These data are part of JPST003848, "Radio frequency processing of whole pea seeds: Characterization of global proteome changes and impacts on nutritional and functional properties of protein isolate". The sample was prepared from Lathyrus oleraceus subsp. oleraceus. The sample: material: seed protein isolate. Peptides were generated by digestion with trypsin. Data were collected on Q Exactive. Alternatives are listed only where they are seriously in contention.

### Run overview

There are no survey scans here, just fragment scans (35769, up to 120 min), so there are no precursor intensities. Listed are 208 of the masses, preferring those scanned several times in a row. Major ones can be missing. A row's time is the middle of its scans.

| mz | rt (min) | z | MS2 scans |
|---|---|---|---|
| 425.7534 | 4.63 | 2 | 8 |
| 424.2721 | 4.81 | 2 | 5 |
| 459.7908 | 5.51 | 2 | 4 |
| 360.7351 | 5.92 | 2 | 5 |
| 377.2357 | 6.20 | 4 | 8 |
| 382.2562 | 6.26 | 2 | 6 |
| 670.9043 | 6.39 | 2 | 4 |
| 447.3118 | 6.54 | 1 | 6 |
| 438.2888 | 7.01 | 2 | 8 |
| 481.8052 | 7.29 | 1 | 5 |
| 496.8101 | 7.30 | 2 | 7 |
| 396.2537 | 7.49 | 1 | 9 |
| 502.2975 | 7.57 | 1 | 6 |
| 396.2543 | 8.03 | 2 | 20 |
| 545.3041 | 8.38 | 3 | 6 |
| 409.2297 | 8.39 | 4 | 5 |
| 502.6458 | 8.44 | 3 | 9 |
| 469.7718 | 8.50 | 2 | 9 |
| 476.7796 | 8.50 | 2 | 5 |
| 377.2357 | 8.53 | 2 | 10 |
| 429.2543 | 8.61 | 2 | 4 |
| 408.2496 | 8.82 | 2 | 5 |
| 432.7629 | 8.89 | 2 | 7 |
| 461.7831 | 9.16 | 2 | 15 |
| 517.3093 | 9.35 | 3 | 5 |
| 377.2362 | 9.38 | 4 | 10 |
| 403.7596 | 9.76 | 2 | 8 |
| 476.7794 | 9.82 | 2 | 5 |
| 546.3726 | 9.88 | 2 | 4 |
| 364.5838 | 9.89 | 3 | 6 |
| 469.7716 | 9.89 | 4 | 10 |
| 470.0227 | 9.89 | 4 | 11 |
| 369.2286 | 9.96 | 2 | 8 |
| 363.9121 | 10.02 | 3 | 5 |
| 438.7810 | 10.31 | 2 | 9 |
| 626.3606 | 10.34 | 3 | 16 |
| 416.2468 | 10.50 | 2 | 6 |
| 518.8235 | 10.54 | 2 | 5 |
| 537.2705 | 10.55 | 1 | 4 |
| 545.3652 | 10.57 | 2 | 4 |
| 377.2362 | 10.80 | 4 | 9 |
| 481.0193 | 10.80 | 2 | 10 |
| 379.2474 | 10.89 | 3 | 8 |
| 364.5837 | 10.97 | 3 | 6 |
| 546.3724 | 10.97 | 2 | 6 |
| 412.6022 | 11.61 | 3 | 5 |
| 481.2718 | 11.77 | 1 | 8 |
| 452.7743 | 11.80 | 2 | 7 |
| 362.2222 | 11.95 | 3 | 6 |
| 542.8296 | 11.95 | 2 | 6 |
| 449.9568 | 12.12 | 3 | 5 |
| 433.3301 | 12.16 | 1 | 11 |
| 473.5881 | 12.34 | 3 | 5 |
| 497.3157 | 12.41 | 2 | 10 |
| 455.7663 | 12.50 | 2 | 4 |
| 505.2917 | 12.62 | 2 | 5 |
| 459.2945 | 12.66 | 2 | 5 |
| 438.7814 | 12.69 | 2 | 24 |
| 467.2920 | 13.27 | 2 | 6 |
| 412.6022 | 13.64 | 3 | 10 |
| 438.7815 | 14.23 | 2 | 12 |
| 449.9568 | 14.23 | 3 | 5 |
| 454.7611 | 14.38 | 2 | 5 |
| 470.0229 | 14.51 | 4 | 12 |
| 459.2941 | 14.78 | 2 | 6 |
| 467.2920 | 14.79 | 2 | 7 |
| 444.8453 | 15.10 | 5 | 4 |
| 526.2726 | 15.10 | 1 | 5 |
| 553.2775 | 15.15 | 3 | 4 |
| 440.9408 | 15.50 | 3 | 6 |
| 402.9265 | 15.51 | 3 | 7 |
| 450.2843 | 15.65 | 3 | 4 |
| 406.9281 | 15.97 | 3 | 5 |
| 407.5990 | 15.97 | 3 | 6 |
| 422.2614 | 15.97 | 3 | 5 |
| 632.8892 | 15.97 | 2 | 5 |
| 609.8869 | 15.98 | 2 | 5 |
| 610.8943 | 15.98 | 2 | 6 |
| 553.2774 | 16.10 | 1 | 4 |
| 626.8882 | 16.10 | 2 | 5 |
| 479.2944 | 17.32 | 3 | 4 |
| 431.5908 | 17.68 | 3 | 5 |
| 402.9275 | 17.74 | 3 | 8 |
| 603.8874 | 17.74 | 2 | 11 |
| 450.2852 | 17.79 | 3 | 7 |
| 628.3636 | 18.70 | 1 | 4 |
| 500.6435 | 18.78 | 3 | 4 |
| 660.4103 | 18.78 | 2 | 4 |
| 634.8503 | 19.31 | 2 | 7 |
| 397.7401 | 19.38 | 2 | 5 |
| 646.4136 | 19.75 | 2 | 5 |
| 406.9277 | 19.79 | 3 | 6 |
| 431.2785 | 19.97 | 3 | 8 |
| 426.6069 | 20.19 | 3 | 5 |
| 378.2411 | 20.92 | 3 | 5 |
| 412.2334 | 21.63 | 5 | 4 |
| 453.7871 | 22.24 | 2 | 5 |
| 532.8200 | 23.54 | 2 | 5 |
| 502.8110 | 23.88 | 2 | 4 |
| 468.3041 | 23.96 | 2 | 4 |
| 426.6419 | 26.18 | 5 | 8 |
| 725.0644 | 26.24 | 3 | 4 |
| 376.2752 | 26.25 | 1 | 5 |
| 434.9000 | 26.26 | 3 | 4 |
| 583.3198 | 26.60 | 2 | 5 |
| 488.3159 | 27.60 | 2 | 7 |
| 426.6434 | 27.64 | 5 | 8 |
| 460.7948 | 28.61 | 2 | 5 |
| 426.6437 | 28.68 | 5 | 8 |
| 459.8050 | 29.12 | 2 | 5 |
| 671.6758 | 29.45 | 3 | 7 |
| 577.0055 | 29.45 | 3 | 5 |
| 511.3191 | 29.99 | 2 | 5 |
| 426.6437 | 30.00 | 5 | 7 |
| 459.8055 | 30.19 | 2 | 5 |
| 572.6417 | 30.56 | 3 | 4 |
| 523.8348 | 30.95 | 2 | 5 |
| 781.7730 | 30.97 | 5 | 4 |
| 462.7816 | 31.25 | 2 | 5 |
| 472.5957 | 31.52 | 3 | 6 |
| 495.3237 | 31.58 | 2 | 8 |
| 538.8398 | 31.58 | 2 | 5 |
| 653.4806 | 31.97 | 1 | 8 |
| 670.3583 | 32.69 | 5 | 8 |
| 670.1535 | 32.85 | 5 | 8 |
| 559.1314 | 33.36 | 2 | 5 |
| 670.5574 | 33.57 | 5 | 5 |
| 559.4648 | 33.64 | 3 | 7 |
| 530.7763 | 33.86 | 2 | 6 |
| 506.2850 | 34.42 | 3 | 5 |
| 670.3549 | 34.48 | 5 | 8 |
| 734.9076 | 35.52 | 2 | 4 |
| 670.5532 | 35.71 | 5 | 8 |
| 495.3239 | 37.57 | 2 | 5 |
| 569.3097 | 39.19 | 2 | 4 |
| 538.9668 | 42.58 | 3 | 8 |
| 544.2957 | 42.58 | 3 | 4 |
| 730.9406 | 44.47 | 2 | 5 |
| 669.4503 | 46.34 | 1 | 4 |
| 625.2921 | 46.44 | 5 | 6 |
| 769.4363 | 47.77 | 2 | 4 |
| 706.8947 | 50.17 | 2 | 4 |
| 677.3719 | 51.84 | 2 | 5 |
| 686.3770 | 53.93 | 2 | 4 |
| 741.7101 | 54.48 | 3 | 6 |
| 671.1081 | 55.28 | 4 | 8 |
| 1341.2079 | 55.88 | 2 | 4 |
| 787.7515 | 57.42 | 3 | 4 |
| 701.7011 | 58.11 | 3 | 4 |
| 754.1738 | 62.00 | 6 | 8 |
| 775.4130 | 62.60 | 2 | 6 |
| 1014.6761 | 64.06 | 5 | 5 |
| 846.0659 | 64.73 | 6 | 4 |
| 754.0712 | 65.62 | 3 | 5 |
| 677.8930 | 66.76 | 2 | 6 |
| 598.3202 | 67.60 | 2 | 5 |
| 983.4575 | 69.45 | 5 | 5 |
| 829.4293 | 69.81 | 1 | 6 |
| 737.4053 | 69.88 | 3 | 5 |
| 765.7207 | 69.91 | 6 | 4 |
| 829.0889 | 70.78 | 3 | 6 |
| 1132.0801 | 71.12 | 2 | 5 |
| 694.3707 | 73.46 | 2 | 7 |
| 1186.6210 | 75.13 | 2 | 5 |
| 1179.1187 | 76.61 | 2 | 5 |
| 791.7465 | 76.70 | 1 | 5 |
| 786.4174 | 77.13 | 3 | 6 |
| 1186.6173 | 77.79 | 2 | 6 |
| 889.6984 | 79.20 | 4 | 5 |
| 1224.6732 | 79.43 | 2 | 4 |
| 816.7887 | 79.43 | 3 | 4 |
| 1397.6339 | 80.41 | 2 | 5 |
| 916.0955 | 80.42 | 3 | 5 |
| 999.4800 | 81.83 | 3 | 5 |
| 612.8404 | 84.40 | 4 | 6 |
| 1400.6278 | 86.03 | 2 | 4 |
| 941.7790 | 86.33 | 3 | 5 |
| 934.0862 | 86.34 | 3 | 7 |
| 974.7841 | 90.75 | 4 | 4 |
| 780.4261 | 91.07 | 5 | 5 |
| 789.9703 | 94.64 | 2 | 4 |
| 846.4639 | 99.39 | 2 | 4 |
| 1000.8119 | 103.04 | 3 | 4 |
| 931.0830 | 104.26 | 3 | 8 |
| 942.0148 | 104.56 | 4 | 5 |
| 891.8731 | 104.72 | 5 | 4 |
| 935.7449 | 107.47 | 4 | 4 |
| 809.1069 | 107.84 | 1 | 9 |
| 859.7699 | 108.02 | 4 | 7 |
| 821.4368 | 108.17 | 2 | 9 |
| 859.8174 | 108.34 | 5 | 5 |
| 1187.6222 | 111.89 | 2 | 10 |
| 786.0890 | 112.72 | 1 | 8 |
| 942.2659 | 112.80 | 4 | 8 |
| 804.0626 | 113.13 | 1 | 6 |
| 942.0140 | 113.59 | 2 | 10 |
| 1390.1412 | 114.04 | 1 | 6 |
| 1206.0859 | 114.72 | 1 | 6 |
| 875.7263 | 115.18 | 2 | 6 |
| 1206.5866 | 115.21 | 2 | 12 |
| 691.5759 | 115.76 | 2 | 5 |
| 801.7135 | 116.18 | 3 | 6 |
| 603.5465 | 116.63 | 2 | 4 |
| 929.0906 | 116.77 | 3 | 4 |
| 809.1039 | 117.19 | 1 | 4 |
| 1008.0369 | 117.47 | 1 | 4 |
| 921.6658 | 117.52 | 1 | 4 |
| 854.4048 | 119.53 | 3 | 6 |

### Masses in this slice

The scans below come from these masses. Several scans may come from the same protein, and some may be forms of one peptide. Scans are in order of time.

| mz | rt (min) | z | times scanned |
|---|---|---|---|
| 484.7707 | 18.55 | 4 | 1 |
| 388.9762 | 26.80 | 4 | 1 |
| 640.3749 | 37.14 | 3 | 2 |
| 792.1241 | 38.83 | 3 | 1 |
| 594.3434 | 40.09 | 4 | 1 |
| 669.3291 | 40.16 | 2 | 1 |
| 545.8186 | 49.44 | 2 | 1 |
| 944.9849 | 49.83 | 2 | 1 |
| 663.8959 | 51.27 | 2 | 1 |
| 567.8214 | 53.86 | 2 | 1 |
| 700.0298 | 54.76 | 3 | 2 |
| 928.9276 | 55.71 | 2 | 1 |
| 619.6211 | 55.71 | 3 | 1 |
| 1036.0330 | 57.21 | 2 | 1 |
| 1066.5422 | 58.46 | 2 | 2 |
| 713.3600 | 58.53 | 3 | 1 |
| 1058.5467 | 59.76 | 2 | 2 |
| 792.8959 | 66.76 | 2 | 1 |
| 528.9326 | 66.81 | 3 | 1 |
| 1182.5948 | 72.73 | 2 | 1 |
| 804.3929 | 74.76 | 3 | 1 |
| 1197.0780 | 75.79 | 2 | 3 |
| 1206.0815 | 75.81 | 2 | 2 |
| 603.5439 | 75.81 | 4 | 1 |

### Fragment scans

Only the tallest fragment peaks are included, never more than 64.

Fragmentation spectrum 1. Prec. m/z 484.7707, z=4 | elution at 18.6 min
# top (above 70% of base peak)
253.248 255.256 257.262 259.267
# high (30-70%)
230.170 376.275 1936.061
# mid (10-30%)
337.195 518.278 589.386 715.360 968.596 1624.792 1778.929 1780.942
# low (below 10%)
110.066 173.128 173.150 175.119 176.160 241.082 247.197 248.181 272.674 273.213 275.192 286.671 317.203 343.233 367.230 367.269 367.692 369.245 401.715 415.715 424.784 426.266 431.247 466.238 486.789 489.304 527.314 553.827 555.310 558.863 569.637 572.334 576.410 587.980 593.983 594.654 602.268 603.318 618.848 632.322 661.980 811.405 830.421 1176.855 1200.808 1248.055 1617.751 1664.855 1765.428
Assignments: y1 (376.275); y2²⁺ (367.269); y3²⁺ (424.784); y4²⁺ (489.304); y5²⁺ (553.827); b3 (572.334); b3²⁺ (286.671); b5 (830.421); b5²⁺ (415.715); b8²⁺ (602.268); b2-NH3 (426.266); b3-NH3 (555.310); prec (1936.061); cleaved tag (230.170)
Proposed peptide: (tmt)-RGEEEEEDK(tmt)K(tmt) [fairly confident, 90%]

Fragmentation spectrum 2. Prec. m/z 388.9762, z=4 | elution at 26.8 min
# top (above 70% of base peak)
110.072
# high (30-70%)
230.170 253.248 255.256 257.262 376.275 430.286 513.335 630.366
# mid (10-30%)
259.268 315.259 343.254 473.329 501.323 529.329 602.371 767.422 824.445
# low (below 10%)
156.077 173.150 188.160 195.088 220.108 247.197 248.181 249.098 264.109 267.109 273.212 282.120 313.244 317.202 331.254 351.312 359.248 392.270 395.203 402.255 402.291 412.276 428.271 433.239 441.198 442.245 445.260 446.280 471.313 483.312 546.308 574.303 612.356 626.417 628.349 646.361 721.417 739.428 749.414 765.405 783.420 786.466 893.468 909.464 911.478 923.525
Assignments: y1 (376.275); y2 (529.329); y5 (786.466); y6 (923.525); b1 (343.254); b2 (430.286); b3 (501.323); b4 (630.366); b5 (767.422); b6 (824.445); b7 (911.478); y1-NH3 (359.248); b2-H2O (412.276); b3-H2O (483.312); b4-H2O (612.356); b5-H2O (749.414); b7-H2O (893.468); a1 (315.259); a2 (402.291); a3 (473.329); a4 (602.371); a5 (739.428); internal HG (195.088); internal EH-H2O (249.098); internal HGS-H2O (264.109); internal EH (267.109); internal HGS (282.120); internal HGSL (395.203); imm H (110.072); cleaved tag (230.170)
Proposed peptide: (tmt)-LSAEHGSLH(ox)K(tmt) [tentative, 60%]

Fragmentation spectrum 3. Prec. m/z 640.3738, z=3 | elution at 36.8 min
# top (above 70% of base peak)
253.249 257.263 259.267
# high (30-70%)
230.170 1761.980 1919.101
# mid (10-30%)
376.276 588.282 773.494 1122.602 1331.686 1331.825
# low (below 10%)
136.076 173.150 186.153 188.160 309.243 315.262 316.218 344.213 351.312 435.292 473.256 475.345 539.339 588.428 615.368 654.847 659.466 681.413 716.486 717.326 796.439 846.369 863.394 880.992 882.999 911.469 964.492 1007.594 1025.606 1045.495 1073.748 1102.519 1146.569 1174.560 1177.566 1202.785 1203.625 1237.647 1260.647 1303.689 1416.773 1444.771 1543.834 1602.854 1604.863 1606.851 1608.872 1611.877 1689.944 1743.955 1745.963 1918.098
Assignments: y1 (376.276); y2 (475.345); y3 (588.428); y4 (659.466); y5 (716.486); y6 (1073.748); y7 (1202.785); y8 (1331.825); b1 (344.213); b2 (473.256); b3 (588.282); b4 (717.326); b5 (846.369); b6 (1203.625); b7 (1260.647); b8 (1331.686); b9 (1444.771); b10 (1543.834); a1 (316.218); a8 (1303.689); a9 (1416.773); prec (1919.101); cleaved tag (230.170)
Proposed peptide: (tmt)-NEDEEK(tmt)GAIVK(tmt) [confident, 99%]
Another precursor seems to contribute: (tmt)-AK(tmt)DYANDAAYK(tmt), charge 3, m/z 639.69; its peaks: y2 (539.339); y4 (681.413); b3 (773.494); y5 (796.439); b5 (1007.594)

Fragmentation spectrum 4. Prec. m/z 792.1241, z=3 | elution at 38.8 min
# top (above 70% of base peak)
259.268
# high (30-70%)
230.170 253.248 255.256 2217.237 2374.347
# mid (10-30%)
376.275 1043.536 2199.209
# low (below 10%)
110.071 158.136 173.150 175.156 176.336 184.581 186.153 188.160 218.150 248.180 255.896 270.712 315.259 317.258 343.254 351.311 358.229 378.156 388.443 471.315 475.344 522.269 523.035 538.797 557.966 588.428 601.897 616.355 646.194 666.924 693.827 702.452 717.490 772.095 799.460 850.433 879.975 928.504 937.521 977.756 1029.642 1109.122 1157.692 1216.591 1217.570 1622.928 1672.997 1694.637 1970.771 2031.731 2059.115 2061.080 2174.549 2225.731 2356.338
Against scan 3, the neutral mass is about 455.25 Da heavier. Shared peaks include that scan's y1, y2 and y3. Moved by the same mass: scan 3's b1 to 799.460 (b5 here), b2 to 928.504 (b6 here), b3 to 1043.536 (b7 here).
Assignments: y1 (376.275); y2 (475.344); y3 (588.428); y7²⁺ (601.897); b1 (343.254); b2 (471.315); b5 (799.460); b6 (928.504); b7 (1043.536); b7²⁺ (522.269); a1 (315.259); prec (2374.347); cleaved tag (230.170)
Proposed peptide: (tmt)-LQGRN(deam)EDEEK(tmt)GAIVK(tmt) [fairly confident, 85%]

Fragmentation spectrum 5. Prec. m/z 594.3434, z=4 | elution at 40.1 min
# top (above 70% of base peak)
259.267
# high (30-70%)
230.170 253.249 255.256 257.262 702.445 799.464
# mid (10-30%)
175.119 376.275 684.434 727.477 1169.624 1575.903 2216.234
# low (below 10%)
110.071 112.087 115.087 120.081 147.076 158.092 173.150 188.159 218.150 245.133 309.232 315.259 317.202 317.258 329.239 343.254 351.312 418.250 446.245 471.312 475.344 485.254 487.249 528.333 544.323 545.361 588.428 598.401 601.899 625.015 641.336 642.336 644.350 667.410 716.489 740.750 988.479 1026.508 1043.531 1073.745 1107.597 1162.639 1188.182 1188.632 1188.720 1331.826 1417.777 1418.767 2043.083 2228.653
Same neutral mass as scan 4, at another charge. The peaks in common include scan 4's b1, b2, b5, b7, y1, y2, y3 and y7²⁺.
Assignments: y1 (376.275); y2 (475.344); y3 (588.428); y5 (716.489); y6 (1073.745); y7²⁺ (601.899); y8 (1331.826); y10 (1575.903); b1 (343.254); b2 (471.312); b3 (528.333); b4 (684.434); b5 (799.464); b7 (1043.531); b4-NH3 (667.410); b7-NH3 (1026.508); a1 (315.259); imm R-NH3 (112.087); cleaved tag (230.170)
Proposed peptide: (tmt)-LQGRN(deam)EDEEK(tmt)GAIVK(tmt) [confident, 98%]

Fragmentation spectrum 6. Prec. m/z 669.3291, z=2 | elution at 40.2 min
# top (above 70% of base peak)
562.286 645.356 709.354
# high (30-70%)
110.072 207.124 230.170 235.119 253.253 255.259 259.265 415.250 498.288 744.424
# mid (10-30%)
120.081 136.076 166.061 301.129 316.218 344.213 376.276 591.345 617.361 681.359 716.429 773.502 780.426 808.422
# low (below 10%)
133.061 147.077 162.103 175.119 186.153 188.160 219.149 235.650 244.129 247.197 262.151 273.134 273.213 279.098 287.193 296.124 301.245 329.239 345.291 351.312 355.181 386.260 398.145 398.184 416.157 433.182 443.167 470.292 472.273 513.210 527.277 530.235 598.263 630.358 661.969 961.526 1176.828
Assignments: y1 (133.061); y2 (296.124); y3 (433.182); y4 (530.235); b1 (344.213); b2 (415.250); b3 (562.286); b4 (709.354); b5 (808.422); y2-NH3 (279.098); y3-NH3 (416.157); y4-NH3 (513.210); b3-CH4SO (498.288); b4-CH4SO (645.356); b5-CH4SO (744.424); a1 (316.218); a4 (681.359); a5 (780.426); internal PHY (398.184); imm H (110.072); imm F (120.081); imm Y (136.076); cleaved tag (230.170)
Proposed peptide: (tmt)-NAM(ox)FVPHYN [confident, 99%]

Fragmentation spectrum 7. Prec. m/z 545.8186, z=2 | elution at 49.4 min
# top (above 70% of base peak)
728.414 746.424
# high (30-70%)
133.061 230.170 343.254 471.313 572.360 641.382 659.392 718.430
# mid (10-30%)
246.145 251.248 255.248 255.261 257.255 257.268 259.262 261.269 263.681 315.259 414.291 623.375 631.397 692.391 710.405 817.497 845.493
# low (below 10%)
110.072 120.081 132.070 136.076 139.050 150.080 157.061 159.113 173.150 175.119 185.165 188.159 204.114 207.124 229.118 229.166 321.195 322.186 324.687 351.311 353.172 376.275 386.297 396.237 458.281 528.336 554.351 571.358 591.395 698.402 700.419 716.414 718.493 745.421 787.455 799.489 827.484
Assignments: y1 (133.061); y2 (246.145); b1 (343.254); b2 (414.291); b3 (471.313); b4 (572.360); b5 (659.392); b6 (746.424); b7 (845.493); y2-NH3 (229.118); b4-H2O (554.351); b5-H2O (641.382); b6-H2O (728.414); b7-H2O (827.484); a1 (315.259); a2 (386.297); a5 (631.397); a6 (718.430); a7 (817.497); cleaved tag (230.170)
Proposed peptide: (tmt)-LAGTSSVIN [confident, 99%]

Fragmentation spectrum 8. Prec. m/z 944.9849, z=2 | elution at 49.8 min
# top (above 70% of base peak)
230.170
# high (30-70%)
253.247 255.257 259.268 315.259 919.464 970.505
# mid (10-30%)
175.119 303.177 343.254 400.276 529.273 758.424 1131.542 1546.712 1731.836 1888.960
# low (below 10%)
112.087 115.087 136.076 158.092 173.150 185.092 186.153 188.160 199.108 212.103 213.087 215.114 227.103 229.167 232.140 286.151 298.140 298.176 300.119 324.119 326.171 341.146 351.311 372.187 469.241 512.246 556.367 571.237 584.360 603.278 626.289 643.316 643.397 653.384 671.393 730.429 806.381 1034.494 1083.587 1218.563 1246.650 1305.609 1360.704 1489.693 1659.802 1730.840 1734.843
Assignments: y1 (175.119); y2 (232.140); y3 (303.177); y5 (529.273); y6 (643.316); y7 (806.381); y8 (919.464); y9 (1034.494); y10 (1131.542); y12 (1305.609); y14 (1489.693); y15 (1546.712); b1 (343.254); b2 (400.276); b4 (584.360); b5 (671.393); b6 (758.424); b8 (970.505); b9 (1083.587); b10 (1246.650); b11 (1360.704); y1-NH3 (158.092); y2-NH3 (215.114); y3-NH3 (286.151); y5-NH3 (512.246); y6-NH3 (626.289); b5-H2O (653.384); a1 (315.259); a4 (556.367); a5 (643.397); a6 (730.429); prec (1888.960); internal PS (185.092); internal PE-CO (199.108); internal NP (212.103); internal PD (213.087); internal PE (227.103); internal PEA (298.140); internal SPD (300.119); internal PDI (326.171); internal NPE (341.146); internal PSSSPD (571.237); internal PDIYN (603.278); imm R-NH3 (112.087); imm Y (136.076); cleaved tag (230.170)
Proposed peptide: (tmt)-IGPSSSPDIYNPEAGR [confident, 99%]

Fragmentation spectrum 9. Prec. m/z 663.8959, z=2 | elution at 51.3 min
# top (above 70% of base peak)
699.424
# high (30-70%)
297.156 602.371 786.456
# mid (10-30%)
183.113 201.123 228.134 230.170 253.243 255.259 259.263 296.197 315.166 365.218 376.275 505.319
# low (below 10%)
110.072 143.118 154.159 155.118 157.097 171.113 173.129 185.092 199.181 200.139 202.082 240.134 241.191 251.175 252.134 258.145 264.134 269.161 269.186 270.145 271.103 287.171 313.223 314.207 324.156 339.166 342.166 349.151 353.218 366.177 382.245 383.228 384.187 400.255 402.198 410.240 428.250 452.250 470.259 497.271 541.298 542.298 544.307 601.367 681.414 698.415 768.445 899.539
Assignments: y1 (376.275); y2 (505.319); y3 (602.371); y4 (699.424); y5 (786.456); y6 (899.539); b3 (228.134); b4 (315.166); b5 (428.250); y4-H2O (681.414); y5-H2O (768.445); b4-H2O (297.156); b5-H2O (410.240); a3 (200.139); a4 (287.171); a5 (400.255); internal GL-CO (143.118); internal SP-CO (157.097); internal GL (171.113); internal LS-CO (173.129); internal LS-H2O (183.113); internal SP (185.092); internal LS (201.123); internal GLS-H2O (240.134); internal GLS (258.145); internal LSI-H2O (296.197); internal LSI (314.207); internal PPE (324.156); cleaved tag (230.170)
Proposed peptide: GGLSIISPPEK(tmt) [confident, 99%]

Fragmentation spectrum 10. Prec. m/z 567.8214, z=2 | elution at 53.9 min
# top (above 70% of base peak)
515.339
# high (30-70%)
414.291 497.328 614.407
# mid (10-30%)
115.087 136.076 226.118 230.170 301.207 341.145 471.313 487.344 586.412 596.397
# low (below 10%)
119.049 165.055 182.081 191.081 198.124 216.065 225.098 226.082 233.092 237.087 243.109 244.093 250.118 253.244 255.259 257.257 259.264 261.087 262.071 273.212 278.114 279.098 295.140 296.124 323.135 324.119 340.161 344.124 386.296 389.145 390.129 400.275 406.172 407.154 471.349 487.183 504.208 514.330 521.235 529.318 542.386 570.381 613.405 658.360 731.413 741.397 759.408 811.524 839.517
Assignments: y1 (182.081); y2 (296.124); y4 (521.235); b1 (301.207); b2 (414.291); b3 (515.339); b4 (614.407); b6 (839.517); y2-H2O (278.114); y2-NH3 (279.098); y3-H2O (406.172); y3-NH3 (407.154); y4-NH3 (504.208); b3-H2O (497.328); b4-H2O (596.397); a1 (273.212); a2 (386.296); a3 (487.344); a4 (586.412); a6 (811.524); internal PQ-CO (198.124); internal PQ (226.118); internal QN (243.109); internal PQN (340.161); imm Y (136.076); cleaved tag (230.170)
Proposed peptide: (tmt)-ALTVPQNY [confident, 99%]

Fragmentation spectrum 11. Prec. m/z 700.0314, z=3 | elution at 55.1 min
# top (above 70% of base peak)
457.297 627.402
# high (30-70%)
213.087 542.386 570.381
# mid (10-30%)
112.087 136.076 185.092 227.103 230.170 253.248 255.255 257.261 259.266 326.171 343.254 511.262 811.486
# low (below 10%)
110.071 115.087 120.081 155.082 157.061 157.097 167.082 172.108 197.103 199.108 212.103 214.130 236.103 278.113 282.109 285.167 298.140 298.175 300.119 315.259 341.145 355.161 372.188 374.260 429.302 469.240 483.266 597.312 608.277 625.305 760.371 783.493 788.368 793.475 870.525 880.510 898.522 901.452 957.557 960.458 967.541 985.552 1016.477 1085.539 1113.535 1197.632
Assignments: no assignments
Proposed peptide: no reliable match

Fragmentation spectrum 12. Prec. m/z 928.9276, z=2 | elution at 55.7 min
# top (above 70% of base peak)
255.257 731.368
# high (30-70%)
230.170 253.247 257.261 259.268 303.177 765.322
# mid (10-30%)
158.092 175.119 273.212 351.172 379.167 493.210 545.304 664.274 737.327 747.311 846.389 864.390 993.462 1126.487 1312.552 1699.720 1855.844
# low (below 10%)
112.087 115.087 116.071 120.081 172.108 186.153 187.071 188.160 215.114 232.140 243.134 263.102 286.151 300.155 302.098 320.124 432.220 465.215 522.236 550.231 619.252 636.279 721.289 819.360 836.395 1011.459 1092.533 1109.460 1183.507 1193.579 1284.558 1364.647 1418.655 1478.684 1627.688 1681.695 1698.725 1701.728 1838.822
Assignments: y1 (175.119); y2 (232.140); y3 (303.177); y4 (432.220); y5 (545.304); y7 (731.368); y8 (846.389); y9 (993.462); y10 (1092.533); y11 (1193.579); y13 (1364.647); y14 (1478.684); b1 (379.167); b2 (493.210); b3 (550.231); b4 (664.274); b5 (765.322); b6 (864.390); b7 (1011.459); b8 (1126.487); b9 (1183.507); b10 (1312.552); y1-NH3 (158.092); y2-NH3 (215.114); y3-NH3 (286.151); b5-H2O (747.311); b8-NH3 (1109.460); a1 (351.172); a2 (465.215); a3 (522.236); a4 (636.279); a5 (737.327); a6 (836.395); a10 (1284.558); internal GE (187.071); internal EL (243.134); internal FD (263.102); internal GEL (300.155); internal DGE (302.098); internal FDG (320.124); imm R-NH3 (112.087); imm F (120.081); cleaved tag (230.170)
Proposed peptide: [+229.1629]-C[+45.9877]NGNTVFDGELEAGR [fairly confident, 90%]

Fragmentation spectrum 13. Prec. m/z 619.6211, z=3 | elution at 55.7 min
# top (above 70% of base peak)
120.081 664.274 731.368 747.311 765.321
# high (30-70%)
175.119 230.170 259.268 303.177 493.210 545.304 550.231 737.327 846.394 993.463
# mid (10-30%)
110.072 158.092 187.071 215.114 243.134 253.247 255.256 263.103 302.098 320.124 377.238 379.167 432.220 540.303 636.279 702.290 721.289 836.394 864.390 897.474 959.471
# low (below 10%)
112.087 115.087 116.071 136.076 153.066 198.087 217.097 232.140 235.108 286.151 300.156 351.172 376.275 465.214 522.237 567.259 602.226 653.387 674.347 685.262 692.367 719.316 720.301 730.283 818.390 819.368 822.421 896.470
Same neutral mass as scan 12, at another charge and at about the same time. Shared peaks include scan 12's y1, y2, y3, y4, y5, y7, y8 and y9.
Assignments: y1 (175.119); y2 (232.140); y3 (303.177); y4 (432.220); y5 (545.304); y6 (674.347); y7 (731.368); y8 (846.394); y9 (993.463); b1 (379.167); b2 (493.210); b3 (550.231); b4 (664.274); b5 (765.321); b6 (864.390); y1-NH3 (158.092); y2-NH3 (215.114); y3-NH3 (286.151); b5-H2O (747.311); a1 (351.172); a2 (465.214); a3 (522.237); a4 (636.279); a5 (737.327); a6 (836.394); internal GE (187.071); internal FD-CO (235.108); internal EL (243.134); internal FD (263.103); internal GEL (300.156); internal DGE (302.098); internal FDG (320.124); imm R-NH3 (112.087); imm F (120.081); cleaved tag (230.170)
Proposed peptide: [+229.1629]-C[+45.9877]NGNTVFDGELEAGR [fairly confident, 90%]

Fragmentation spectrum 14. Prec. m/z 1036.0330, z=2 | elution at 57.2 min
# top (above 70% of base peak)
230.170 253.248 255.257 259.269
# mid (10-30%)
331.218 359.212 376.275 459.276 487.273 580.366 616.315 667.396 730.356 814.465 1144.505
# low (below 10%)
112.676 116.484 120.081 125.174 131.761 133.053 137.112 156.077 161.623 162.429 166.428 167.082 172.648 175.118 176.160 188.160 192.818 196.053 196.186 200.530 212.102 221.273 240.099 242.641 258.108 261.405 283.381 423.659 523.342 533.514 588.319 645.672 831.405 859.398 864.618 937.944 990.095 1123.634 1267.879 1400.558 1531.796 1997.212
Assignments: y1 (376.275); y2 (523.342); y3 (580.366); y4 (667.396); y5 (814.465); b1 (359.212); b2 (487.273); b3 (616.315); b4 (730.356); b5 (859.398); b8 (1144.505); a1 (331.218); a2 (459.276); a3 (588.319); a5 (831.405); imm F (120.081); cleaved tag (230.170)
Proposed peptide: (tmt)-EQENEGNNIFSGFK(tmt) [confident, 99%]

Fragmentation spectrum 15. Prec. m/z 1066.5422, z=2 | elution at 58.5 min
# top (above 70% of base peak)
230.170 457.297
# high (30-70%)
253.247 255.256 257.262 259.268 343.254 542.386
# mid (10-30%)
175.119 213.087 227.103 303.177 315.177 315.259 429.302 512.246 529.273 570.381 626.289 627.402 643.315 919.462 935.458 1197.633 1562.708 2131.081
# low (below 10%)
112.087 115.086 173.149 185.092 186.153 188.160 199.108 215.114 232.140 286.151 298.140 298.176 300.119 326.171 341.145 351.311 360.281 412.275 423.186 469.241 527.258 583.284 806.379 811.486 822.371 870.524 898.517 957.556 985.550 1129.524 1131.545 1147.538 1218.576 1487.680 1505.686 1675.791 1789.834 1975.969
Assignments: no assignments
Proposed peptide: no peptide assigned

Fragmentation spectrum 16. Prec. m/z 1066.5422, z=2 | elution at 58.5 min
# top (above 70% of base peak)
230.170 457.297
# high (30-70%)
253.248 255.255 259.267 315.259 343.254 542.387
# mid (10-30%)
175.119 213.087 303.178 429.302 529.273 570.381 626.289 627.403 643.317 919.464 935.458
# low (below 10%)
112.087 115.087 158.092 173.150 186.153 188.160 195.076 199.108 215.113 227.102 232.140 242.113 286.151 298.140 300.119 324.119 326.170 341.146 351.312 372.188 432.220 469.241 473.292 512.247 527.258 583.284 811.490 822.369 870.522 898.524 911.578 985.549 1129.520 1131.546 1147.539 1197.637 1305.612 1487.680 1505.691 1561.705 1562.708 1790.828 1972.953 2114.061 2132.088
Assignments: no assignments
Proposed peptide: no peptide assigned

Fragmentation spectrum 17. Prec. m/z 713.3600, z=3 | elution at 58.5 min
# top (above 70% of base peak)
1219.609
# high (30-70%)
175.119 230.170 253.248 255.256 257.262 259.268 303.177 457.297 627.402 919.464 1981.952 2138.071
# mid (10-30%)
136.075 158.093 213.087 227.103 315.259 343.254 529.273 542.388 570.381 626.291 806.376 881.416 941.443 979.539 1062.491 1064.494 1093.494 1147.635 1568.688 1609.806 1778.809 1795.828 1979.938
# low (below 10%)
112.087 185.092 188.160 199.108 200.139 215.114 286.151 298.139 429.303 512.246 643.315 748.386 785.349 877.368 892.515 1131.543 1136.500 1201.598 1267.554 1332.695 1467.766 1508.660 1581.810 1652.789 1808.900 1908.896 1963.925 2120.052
Against scan 8, the neutral mass is about 249.10 Da heavier. Recurring here: that scan's b1, y1, y3, y5, y6, y7 and y8. Shifted by that mass: that scan's b8 to 1219.609 (b10 here), b9 to 1332.695 (b11 here), b11 to 1609.806 (b13 here), y15 to 1795.828 (y17 here).
Assignments: y1 (175.119); y3 (303.177); y5 (529.273); y6 (643.315); y7 (806.376); y8 (919.464); y15 (1568.688); y17 (1795.828); b1 (343.254); b2 (457.297); b3 (570.381); b4 (627.402); b10 (1219.609); b11 (1332.695); b13 (1609.806); y1-NH3 (158.093); y2-NH3 (215.114); y3-NH3 (286.151); y5-NH3 (512.246); y6-NH3 (626.291); y10-NH3 (1136.500); y17-NH3 (1778.809); b10-H2O (1201.598); a1 (315.259); a2 (429.303); a3 (542.388); a13 (1581.810); prec (2138.071); internal PS (185.092); internal PE-CO (199.108); internal PE (227.103); internal PEA (298.139); imm R-NH3 (112.087); imm Y (136.075); cleaved tag (230.170)
Proposed peptide: (tmt)-LNIGPSSSPDIYNPEAGR and a sodium ion in place of a proton (+21.982 Da), position not fixed by the fragments [fairly confident, 90%]

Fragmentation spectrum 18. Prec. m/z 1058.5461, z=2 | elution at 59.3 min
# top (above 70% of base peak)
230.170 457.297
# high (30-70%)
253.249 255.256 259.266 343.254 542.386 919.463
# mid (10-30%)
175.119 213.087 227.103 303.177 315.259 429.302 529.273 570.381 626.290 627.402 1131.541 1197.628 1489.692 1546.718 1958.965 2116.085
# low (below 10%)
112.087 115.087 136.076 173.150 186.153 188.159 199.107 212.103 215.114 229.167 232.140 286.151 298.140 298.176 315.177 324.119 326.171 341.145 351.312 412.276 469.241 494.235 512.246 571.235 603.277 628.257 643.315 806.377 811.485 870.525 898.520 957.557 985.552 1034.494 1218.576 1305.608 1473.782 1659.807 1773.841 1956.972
Against scan 17, this peptide measures about 21.98 Da lighter. The peaks in common include scan 17's b3, b4, y1, y3, y5, y6, y7 and y8. Shifted by that mass: scan 17's b10 to 1197.628, y15 to 1546.718, y17 to 1773.841.
Assignments: y1 (175.119); y2 (232.140); y3 (303.177); y5 (529.273); y6 (643.315); y7 (806.377); y8 (919.463); y9 (1034.494); y10 (1131.541); y11 (1218.576); y12 (1305.608); y14 (1489.692); y15 (1546.718); y16 (1659.807); y17 (1773.841); b1 (343.254); b2 (457.297); b3 (570.381); b4 (627.402); b6 (811.485); b7 (898.520); b8 (985.552); b10 (1197.628); b12 (1473.782); y2-NH3 (215.114); y3-NH3 (286.151); y5-NH3 (512.246); y6-NH3 (626.290); a1 (315.259); a2 (429.302); a3 (542.386); a7 (870.525); a8 (957.557); prec (2116.085); internal PE-CO (199.107); internal NP (212.103); internal PD (213.087); internal PE (227.103); internal PEA (298.140); internal PDI (326.171); internal NPE (341.145); internal PSSSPD (571.235); internal PDIYN (603.277); imm R-NH3 (112.087); imm Y (136.076); cleaved tag (230.170)
Proposed peptide: (tmt)-LNIGPSSSPDIYNPEAGR [confident, 99%]

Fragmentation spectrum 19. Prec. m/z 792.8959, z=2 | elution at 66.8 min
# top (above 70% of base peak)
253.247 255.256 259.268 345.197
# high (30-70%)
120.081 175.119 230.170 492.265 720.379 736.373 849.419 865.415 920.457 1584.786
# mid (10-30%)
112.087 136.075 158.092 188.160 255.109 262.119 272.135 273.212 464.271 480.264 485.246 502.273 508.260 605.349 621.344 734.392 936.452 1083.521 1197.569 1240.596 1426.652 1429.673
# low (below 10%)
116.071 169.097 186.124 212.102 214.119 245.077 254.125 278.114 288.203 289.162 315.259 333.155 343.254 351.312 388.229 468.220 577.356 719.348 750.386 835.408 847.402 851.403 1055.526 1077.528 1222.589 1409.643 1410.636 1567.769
Assignments: y1 (175.119); y2 (289.162); y3 (388.229); y4 (502.273); y6 (720.379); y7 (835.408); y9 (1077.528); y10 (1240.596); b1 (345.197); b2 (508.260); b3 (621.344); b4 (750.386); b5 (865.415); b6 (936.452); b7 (1083.521); b8 (1197.569); y1-NH3 (158.092); y2-NH3 (272.135); y4-NH3 (485.246); y10-H2O (1222.589); b5-H2O (847.402); a2 (480.264); a7 (1055.526); prec (1584.786); internal AFN (333.155); imm R-NH3 (112.087); imm F (120.081); imm Y (136.075); cleaved tag (230.170)
Proposed peptide: (tmt)-DYLEDAFNVNR [confident, 99%]

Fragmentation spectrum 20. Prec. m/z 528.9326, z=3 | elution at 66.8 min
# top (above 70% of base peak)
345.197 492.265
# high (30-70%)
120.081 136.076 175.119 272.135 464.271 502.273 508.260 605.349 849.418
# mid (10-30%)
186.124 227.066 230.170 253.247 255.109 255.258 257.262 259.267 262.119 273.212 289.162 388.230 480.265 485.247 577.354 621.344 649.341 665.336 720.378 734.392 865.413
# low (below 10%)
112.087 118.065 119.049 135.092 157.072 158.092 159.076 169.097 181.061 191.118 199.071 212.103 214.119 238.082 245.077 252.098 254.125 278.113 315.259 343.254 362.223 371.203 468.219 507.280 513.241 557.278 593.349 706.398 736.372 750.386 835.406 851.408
The same neutral mass as scan 19, at another charge and at about the same time. Recurring here: that scan's b4, b5, y1, y2, y3, y4, y6 and y7.
Assignments: y1 (175.119); y2 (289.162); y3 (388.230); y4 (502.273); y5 (649.341); y6 (720.378); y7 (835.406); b1 (345.197); b2 (508.260); b3 (621.344); b4 (750.386); b5 (865.413); y1-NH3 (158.092); y2-NH3 (272.135); y3-NH3 (371.203); y4-NH3 (485.247); a2 (480.265); a3 (593.349); internal NV-CO (186.124); internal NV (214.119); internal ED-H2O (227.066); internal ED (245.077); internal FN (262.119); imm R-NH3 (112.087); imm F (120.081); imm Y (136.076); cleaved tag (230.170)
Proposed peptide: (tmt)-DYLEDAFNVNR [confident, 99%]

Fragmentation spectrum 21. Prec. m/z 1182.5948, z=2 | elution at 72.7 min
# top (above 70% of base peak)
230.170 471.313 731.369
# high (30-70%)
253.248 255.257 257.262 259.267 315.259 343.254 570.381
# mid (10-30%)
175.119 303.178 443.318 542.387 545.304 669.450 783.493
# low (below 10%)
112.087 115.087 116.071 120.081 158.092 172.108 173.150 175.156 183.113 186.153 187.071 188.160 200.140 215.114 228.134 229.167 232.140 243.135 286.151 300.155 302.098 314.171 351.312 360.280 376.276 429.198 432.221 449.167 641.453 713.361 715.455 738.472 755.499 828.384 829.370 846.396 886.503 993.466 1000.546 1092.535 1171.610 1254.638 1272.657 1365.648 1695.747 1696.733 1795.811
Against scan 13, this peptide measures about 507.33 Da heavier. Recurring here: scan 13's y1, y2, y3, y4, y5, y7, y8 and y9. Shifted by that mass: that scan's b1 to 886.503 (b6 here), b2 to 1000.546 (b7 here), b4 to 1171.610 (b9 here), b5 to 1272.657 (b10 here).
Assignments: y1 (175.119); y2 (232.140); y3 (303.178); y4 (432.221); y5 (545.304); y7 (731.369); y8 (846.396); y9 (993.466); y10 (1092.535); y16 (1695.747); b1 (343.254); b2 (471.313); b3 (570.381); b4 (669.450); b5 (783.493); b6 (886.503); b7 (1000.546); b9 (1171.610); b10 (1272.657); y1-NH3 (158.092); y2-NH3 (215.114); y3-NH3 (286.151); y7-H2O (713.361); y8-H2O (828.384); y8-NH3 (829.370); b10-H2O (1254.638); a1 (315.259); a2 (443.318); a3 (542.387); a4 (641.453); a5 (755.499); internal GE (187.071); internal QV-CO (200.140); internal QV (228.134); internal EL (243.135); internal GEL (300.155); internal DGE (302.098); internal LEA (314.171); internal GELE (429.198); internal FDGE (449.167); imm R-NH3 (112.087); imm F (120.081); cleaved tag (230.170)
Proposed peptide: [+229.1629]-LQVVNCNGNTVFDGELEAGR [fairly confident, 90%]

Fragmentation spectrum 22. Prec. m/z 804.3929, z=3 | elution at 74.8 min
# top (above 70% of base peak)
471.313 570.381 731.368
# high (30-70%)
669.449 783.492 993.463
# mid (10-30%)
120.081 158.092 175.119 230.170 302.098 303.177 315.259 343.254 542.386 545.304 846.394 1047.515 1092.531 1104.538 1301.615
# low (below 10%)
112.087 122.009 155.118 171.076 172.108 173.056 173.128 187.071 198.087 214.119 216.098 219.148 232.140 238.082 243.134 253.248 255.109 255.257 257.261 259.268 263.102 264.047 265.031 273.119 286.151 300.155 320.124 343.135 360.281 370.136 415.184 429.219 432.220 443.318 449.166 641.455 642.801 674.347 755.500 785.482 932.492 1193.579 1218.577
Relative to scan 21, this peptide measures about 46.98 Da heavier. The peaks in common include that scan's y2, y3, y4, y5, y7, y8, y9 and y10. Moved by the same mass: scan 21's b7 to 1047.515, b9 to 1218.577.
Assignments: y1 (175.119); y2 (232.140); y3 (303.177); y4 (432.220); y5 (545.304); y6 (674.347); y7 (731.368); y8 (846.394); y9 (993.463); y10 (1092.531); y11 (1193.579); b1 (343.254); b2 (471.313); b3 (570.381); b4 (669.449); b5 (783.492); b6 (932.492); b7 (1047.515); b8 (1104.538); b9 (1218.577); y1-NH3 (158.092); y3-NH3 (286.151); y8-NH3²⁺ (415.184); b10-H2O (1301.615); a1 (315.259); a2 (443.318); a3 (542.386); a4 (641.455); a5 (755.500); internal N[+0.9840]G (173.056); internal GE (187.071); internal NT-H2O (198.087); internal VN (214.119); internal NT (216.098); internal EL (243.134); internal GNT-H2O (255.109); internal FD (263.102); internal NC[+45.9877] (264.047); internal C[+45.9877]N[+0.9840] (265.031); internal GNT (273.119); internal GEL (300.155); internal DGE (302.098); internal FDG (320.124); internal FDGE (449.166); imm R-NH3 (112.087); imm F (120.081); cleaved tag (230.170)
Proposed peptide: [+229.1629]-LQVVNC[+45.9877]N[+0.9840]GNTVFDGELEAGR [fairly confident, 90%]

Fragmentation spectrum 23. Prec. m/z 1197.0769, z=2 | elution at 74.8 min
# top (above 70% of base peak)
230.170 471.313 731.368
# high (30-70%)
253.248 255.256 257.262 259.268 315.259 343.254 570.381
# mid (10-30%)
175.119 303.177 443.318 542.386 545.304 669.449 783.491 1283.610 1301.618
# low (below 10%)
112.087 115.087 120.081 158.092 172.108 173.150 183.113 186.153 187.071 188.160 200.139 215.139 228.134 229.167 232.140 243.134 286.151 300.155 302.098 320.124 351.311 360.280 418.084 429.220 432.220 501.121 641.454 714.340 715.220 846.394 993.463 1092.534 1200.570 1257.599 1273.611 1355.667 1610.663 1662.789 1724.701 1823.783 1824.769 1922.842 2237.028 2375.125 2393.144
Assignments: y1 (175.119); y2 (232.140); y3 (303.177); y4 (432.220); y5 (545.304); y7 (731.368); y8 (846.394); y9 (993.463); y10 (1092.534); y15 (1610.663); y16 (1724.701); y17 (1823.783); y18 (1922.842); b1 (343.254); b2 (471.313); b3 (570.381); b4 (669.449); b5 (783.491); b9 (1200.570); b10 (1301.618); b13 (1662.789); y1-NH3 (158.092); y3-NH3 (286.151); y7-NH3 (714.340); b10-H2O (1283.610); a1 (315.259); a2 (443.318); a3 (542.386); a4 (641.454); prec (2393.144); internal GE (187.071); internal QV-CO (200.139); internal EL-CO (215.139); internal QV (228.134); internal EL (243.134); internal GEL (300.155); internal DGE (302.098); internal FDG (320.124); internal NC[+45.9877]N[-17.0265]G (418.084); imm R-NH3 (112.087); imm F (120.081); cleaved tag (230.170)
Proposed peptide: [+229.1629]-LQVVNC[+45.9877]N[-17.0265]GNTVFDGELEAGR [doubtful, 20%]; or [+229.1629]-LQVVNC[+45.9877]NGN[-17.0265]TVFDGELEAGR [doubtful, 20%]
The fragments leave the site open.

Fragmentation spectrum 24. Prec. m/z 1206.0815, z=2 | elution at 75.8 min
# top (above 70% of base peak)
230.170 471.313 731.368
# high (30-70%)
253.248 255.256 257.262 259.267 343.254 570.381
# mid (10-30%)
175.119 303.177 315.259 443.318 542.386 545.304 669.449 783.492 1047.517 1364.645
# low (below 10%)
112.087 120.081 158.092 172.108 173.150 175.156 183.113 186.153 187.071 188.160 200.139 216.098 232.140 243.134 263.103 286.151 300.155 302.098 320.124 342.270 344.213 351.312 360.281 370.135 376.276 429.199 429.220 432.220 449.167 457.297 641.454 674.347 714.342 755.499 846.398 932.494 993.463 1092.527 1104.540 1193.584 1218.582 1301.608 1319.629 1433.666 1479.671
Same neutral mass as scan 22, at another charge. Shared peaks include that scan's y4, y5, y6, y7, y8, y9, y10 and y11.
Assignments: y1 (175.119); y2 (232.140); y3 (303.177); y4 (432.220); y5 (545.304); y6 (674.347); y7 (731.368); y8 (846.398); y9 (993.463); y10 (1092.527); y11 (1193.584); y13 (1364.645); y14 (1479.671); b1 (343.254); b2 (471.313); b3 (570.381); b4 (669.449); b5 (783.492); b6 (932.494); b7 (1047.517); b8 (1104.540); b9 (1218.582); b10 (1319.629); y1-NH3 (158.092); y3-NH3 (286.151); y7-NH3 (714.342); b10-H2O (1301.608); a1 (315.259); a2 (443.318); a3 (542.386); a4 (641.454); a5 (755.499); internal GE (187.071); internal NT (216.098); internal EL (243.134); internal FD (263.103); internal GEL (300.155); internal DGE (302.098); internal FDG (320.124); internal GELE (429.199); internal FDGE (449.167); imm R-NH3 (112.087); imm F (120.081); cleaved tag (230.170)
Proposed peptide: [+229.1629]-LQVVNC[+45.9877]N[+0.9840]GNTVFDGELEAGR [fairly confident, 90%]

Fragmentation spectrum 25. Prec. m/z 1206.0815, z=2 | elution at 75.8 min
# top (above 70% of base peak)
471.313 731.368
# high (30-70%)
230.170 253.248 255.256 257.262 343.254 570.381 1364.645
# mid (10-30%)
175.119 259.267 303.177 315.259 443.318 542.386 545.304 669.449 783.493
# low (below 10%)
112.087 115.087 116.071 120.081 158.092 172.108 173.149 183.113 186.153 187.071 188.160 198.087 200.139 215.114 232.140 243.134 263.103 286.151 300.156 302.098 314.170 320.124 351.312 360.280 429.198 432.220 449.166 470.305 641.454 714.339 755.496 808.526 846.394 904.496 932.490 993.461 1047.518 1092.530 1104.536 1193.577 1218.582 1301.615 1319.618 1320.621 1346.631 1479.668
Same precursor as scan 24 and at about the same time. Recurring here: scan 24's y5, y7, y8, y9, y10, y11, y13 and y14.
Assignments: y1 (175.119); y2 (232.140); y3 (303.177); y4 (432.220); y5 (545.304); y7 (731.368); y8 (846.394); y9 (993.461); y10 (1092.530); y11 (1193.577); y13 (1364.645); y14 (1479.668); b1 (343.254); b2 (471.313); b3 (570.381); b4 (669.449); b5 (783.493); b6 (932.490); b7 (1047.518); b8 (1104.536); b9 (1218.582); b10 (1319.618); y1-NH3 (158.092); y2-NH3 (215.114); y3-NH3 (286.151); y7-NH3 (714.339); y13-H2O (1346.631); b10-H2O (1301.615); a1 (315.259); a2 (443.318); a3 (542.386); a4 (641.454); a5 (755.496); a6 (904.496); internal GE (187.071); internal EL (243.134); internal FD (263.103); internal GEL (300.156); internal DGE (302.098); internal LEA (314.170); internal FDG (320.124); internal GELE (429.198); internal FDGE (449.166); imm R-NH3 (112.087); imm F (120.081); cleaved tag (230.170); b10 iso1 (1320.621)
Proposed peptide: [+229.1629]-LQVVNC[+45.9877]N[+0.9840]GNTVFDGELEAGR [fairly confident, 90%]

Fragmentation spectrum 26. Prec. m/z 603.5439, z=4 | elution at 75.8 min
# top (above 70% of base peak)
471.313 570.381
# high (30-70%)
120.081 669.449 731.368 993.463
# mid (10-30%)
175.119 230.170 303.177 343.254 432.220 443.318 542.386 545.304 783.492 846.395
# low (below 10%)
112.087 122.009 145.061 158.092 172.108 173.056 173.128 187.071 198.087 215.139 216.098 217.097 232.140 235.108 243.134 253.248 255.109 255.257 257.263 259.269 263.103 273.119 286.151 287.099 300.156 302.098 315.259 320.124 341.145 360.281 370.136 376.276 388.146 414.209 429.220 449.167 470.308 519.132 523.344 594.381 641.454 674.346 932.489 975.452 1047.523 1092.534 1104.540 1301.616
The same neutral mass as scan 24, in a different charge state and at about the same time. Recurring here: that scan's y3, y4, y5, y6, y7, y8, y9 and y10.
Assignments: y1 (175.119); y2 (232.140); y3 (303.177); y4 (432.220); y5 (545.304); y6 (674.346); y7 (731.368); y8 (846.395); y9 (993.463); y10 (1092.534); b1 (343.254); b2 (471.313); b3 (570.381); b4 (669.449); b5 (783.492); b6 (932.489); b7 (1047.523); b8 (1104.540); y1-NH3 (158.092); y3-NH3 (286.151); y4-H2O (414.209); y9-H2O (975.452); b10-H2O (1301.616); a1 (315.259); a2 (443.318); a3 (542.386); a4 (641.454); internal N[+0.9840]G-CO (145.061); internal N[+0.9840]G (173.056); internal GE (187.071); internal NT-H2O (198.087); internal EL-CO (215.139); internal NT (216.098); internal FD-CO (235.108); internal EL (243.134); internal GNT-H2O (255.109); internal FD (263.103); internal GNT (273.119); internal N[+0.9840]GN (287.099); internal GEL (300.156); internal DGE (302.098); internal FDG (320.124); internal N[+0.9840]GNT (388.146); internal FDGE (449.167); imm R-NH3 (112.087); imm F (120.081); cleaved tag (230.170)
Proposed peptide: [+229.1629]-LQVVNC[+45.9877]N[+0.9840]GNTVFDGELEAGR [fairly confident, 90%]

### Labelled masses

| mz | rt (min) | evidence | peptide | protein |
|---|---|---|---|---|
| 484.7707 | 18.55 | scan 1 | (tmt)-RGEEEEEDK(tmt)K(tmt) | LEGA (or a close relative) |
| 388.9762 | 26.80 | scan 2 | (tmt)-LSAEHGSLH(ox)K(tmt) (uncertain) | LEGA (or a close relative), if the peptide is right |
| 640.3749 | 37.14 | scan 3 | (tmt)-NEDEEK(tmt)GAIVK(tmt) | LEGA (or a close relative) |
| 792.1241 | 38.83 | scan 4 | (tmt)-LQGRN(deam)EDEEK(tmt)GAIVK(tmt) | LEGA (or a close relative) |
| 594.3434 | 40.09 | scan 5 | (tmt)-LQGRN(deam)EDEEK(tmt)GAIVK(tmt) | LEGA (or a close relative) |
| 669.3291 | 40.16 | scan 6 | (tmt)-NAM(ox)FVPHYN | LEGA (or a close relative) |
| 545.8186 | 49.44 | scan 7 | (tmt)-LAGTSSVIN | LEGA (or a close relative) |
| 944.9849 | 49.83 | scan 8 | (tmt)-IGPSSSPDIYNPEAGR | LEGA (or a close relative) |
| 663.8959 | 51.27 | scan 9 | GGLSIISPPEK(tmt) | LEGA (or a close relative) |
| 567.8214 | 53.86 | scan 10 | (tmt)-ALTVPQNY | LEGA (or a close relative) |
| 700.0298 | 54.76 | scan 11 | unknown | - |
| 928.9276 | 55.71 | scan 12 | [+229.1629]-C[+45.9877]NGNTVFDGELEAGR | LEGA (or a close relative) |
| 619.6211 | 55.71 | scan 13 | [+229.1629]-C[+45.9877]NGNTVFDGELEAGR | LEGA (or a close relative) |
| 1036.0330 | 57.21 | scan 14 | (tmt)-EQENEGNNIFSGFK(tmt) | LEGA (or a close relative) |
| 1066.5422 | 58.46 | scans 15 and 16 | unknown | - |
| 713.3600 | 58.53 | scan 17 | (tmt)-LNIGPSSSPDIYNPEAGR, carrying a sodium ion in place of a proton (+21.982 Da) at an undetermined site | LEGA (or a close relative) |
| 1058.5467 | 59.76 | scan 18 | (tmt)-LNIGPSSSPDIYNPEAGR | LEGA (or a close relative) |
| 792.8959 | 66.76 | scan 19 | (tmt)-DYLEDAFNVNR | LEGA |
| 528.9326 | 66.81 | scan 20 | (tmt)-DYLEDAFNVNR | LEGA |
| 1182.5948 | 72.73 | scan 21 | [+229.1629]-LQVVNCNGNTVFDGELEAGR | LEGA (or a close relative) |
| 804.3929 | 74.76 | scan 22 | [+229.1629]-LQVVNC[+45.9877]N[+0.9840]GNTVFDGELEAGR | LEGA (or a close relative) |
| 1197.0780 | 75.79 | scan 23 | [+229.1629]-LQVVNC[+45.9877]N[-17.0265]GNTVFDGELEAGR (only a guess) | LEGA (or a close relative), if the peptide is right |
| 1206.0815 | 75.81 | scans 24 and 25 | [+229.1629]-LQVVNC[+45.9877]N[+0.9840]GNTVFDGELEAGR | LEGA (or a close relative) |
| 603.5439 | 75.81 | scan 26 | [+229.1629]-LQVVNC[+45.9877]N[+0.9840]GNTVFDGELEAGR | LEGA (or a close relative) |

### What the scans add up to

- Scans 1, 3, 4, 5, 6, 7, 8, 9, 10, 12, 13, 14, 17, 18, 19, 20, 21, 22, 24, 25 and 26: 13 peptides of Legumin A (LEGA, P02857). These scans cover residues 203-216, 218-228, 234-248, 251-261, 307-316, 345-362, 389-397, 413-440 and 467-475 of its 517 residues. 12 of the peptides could also come from a close relative. Scans 2 and 23 may belong here too.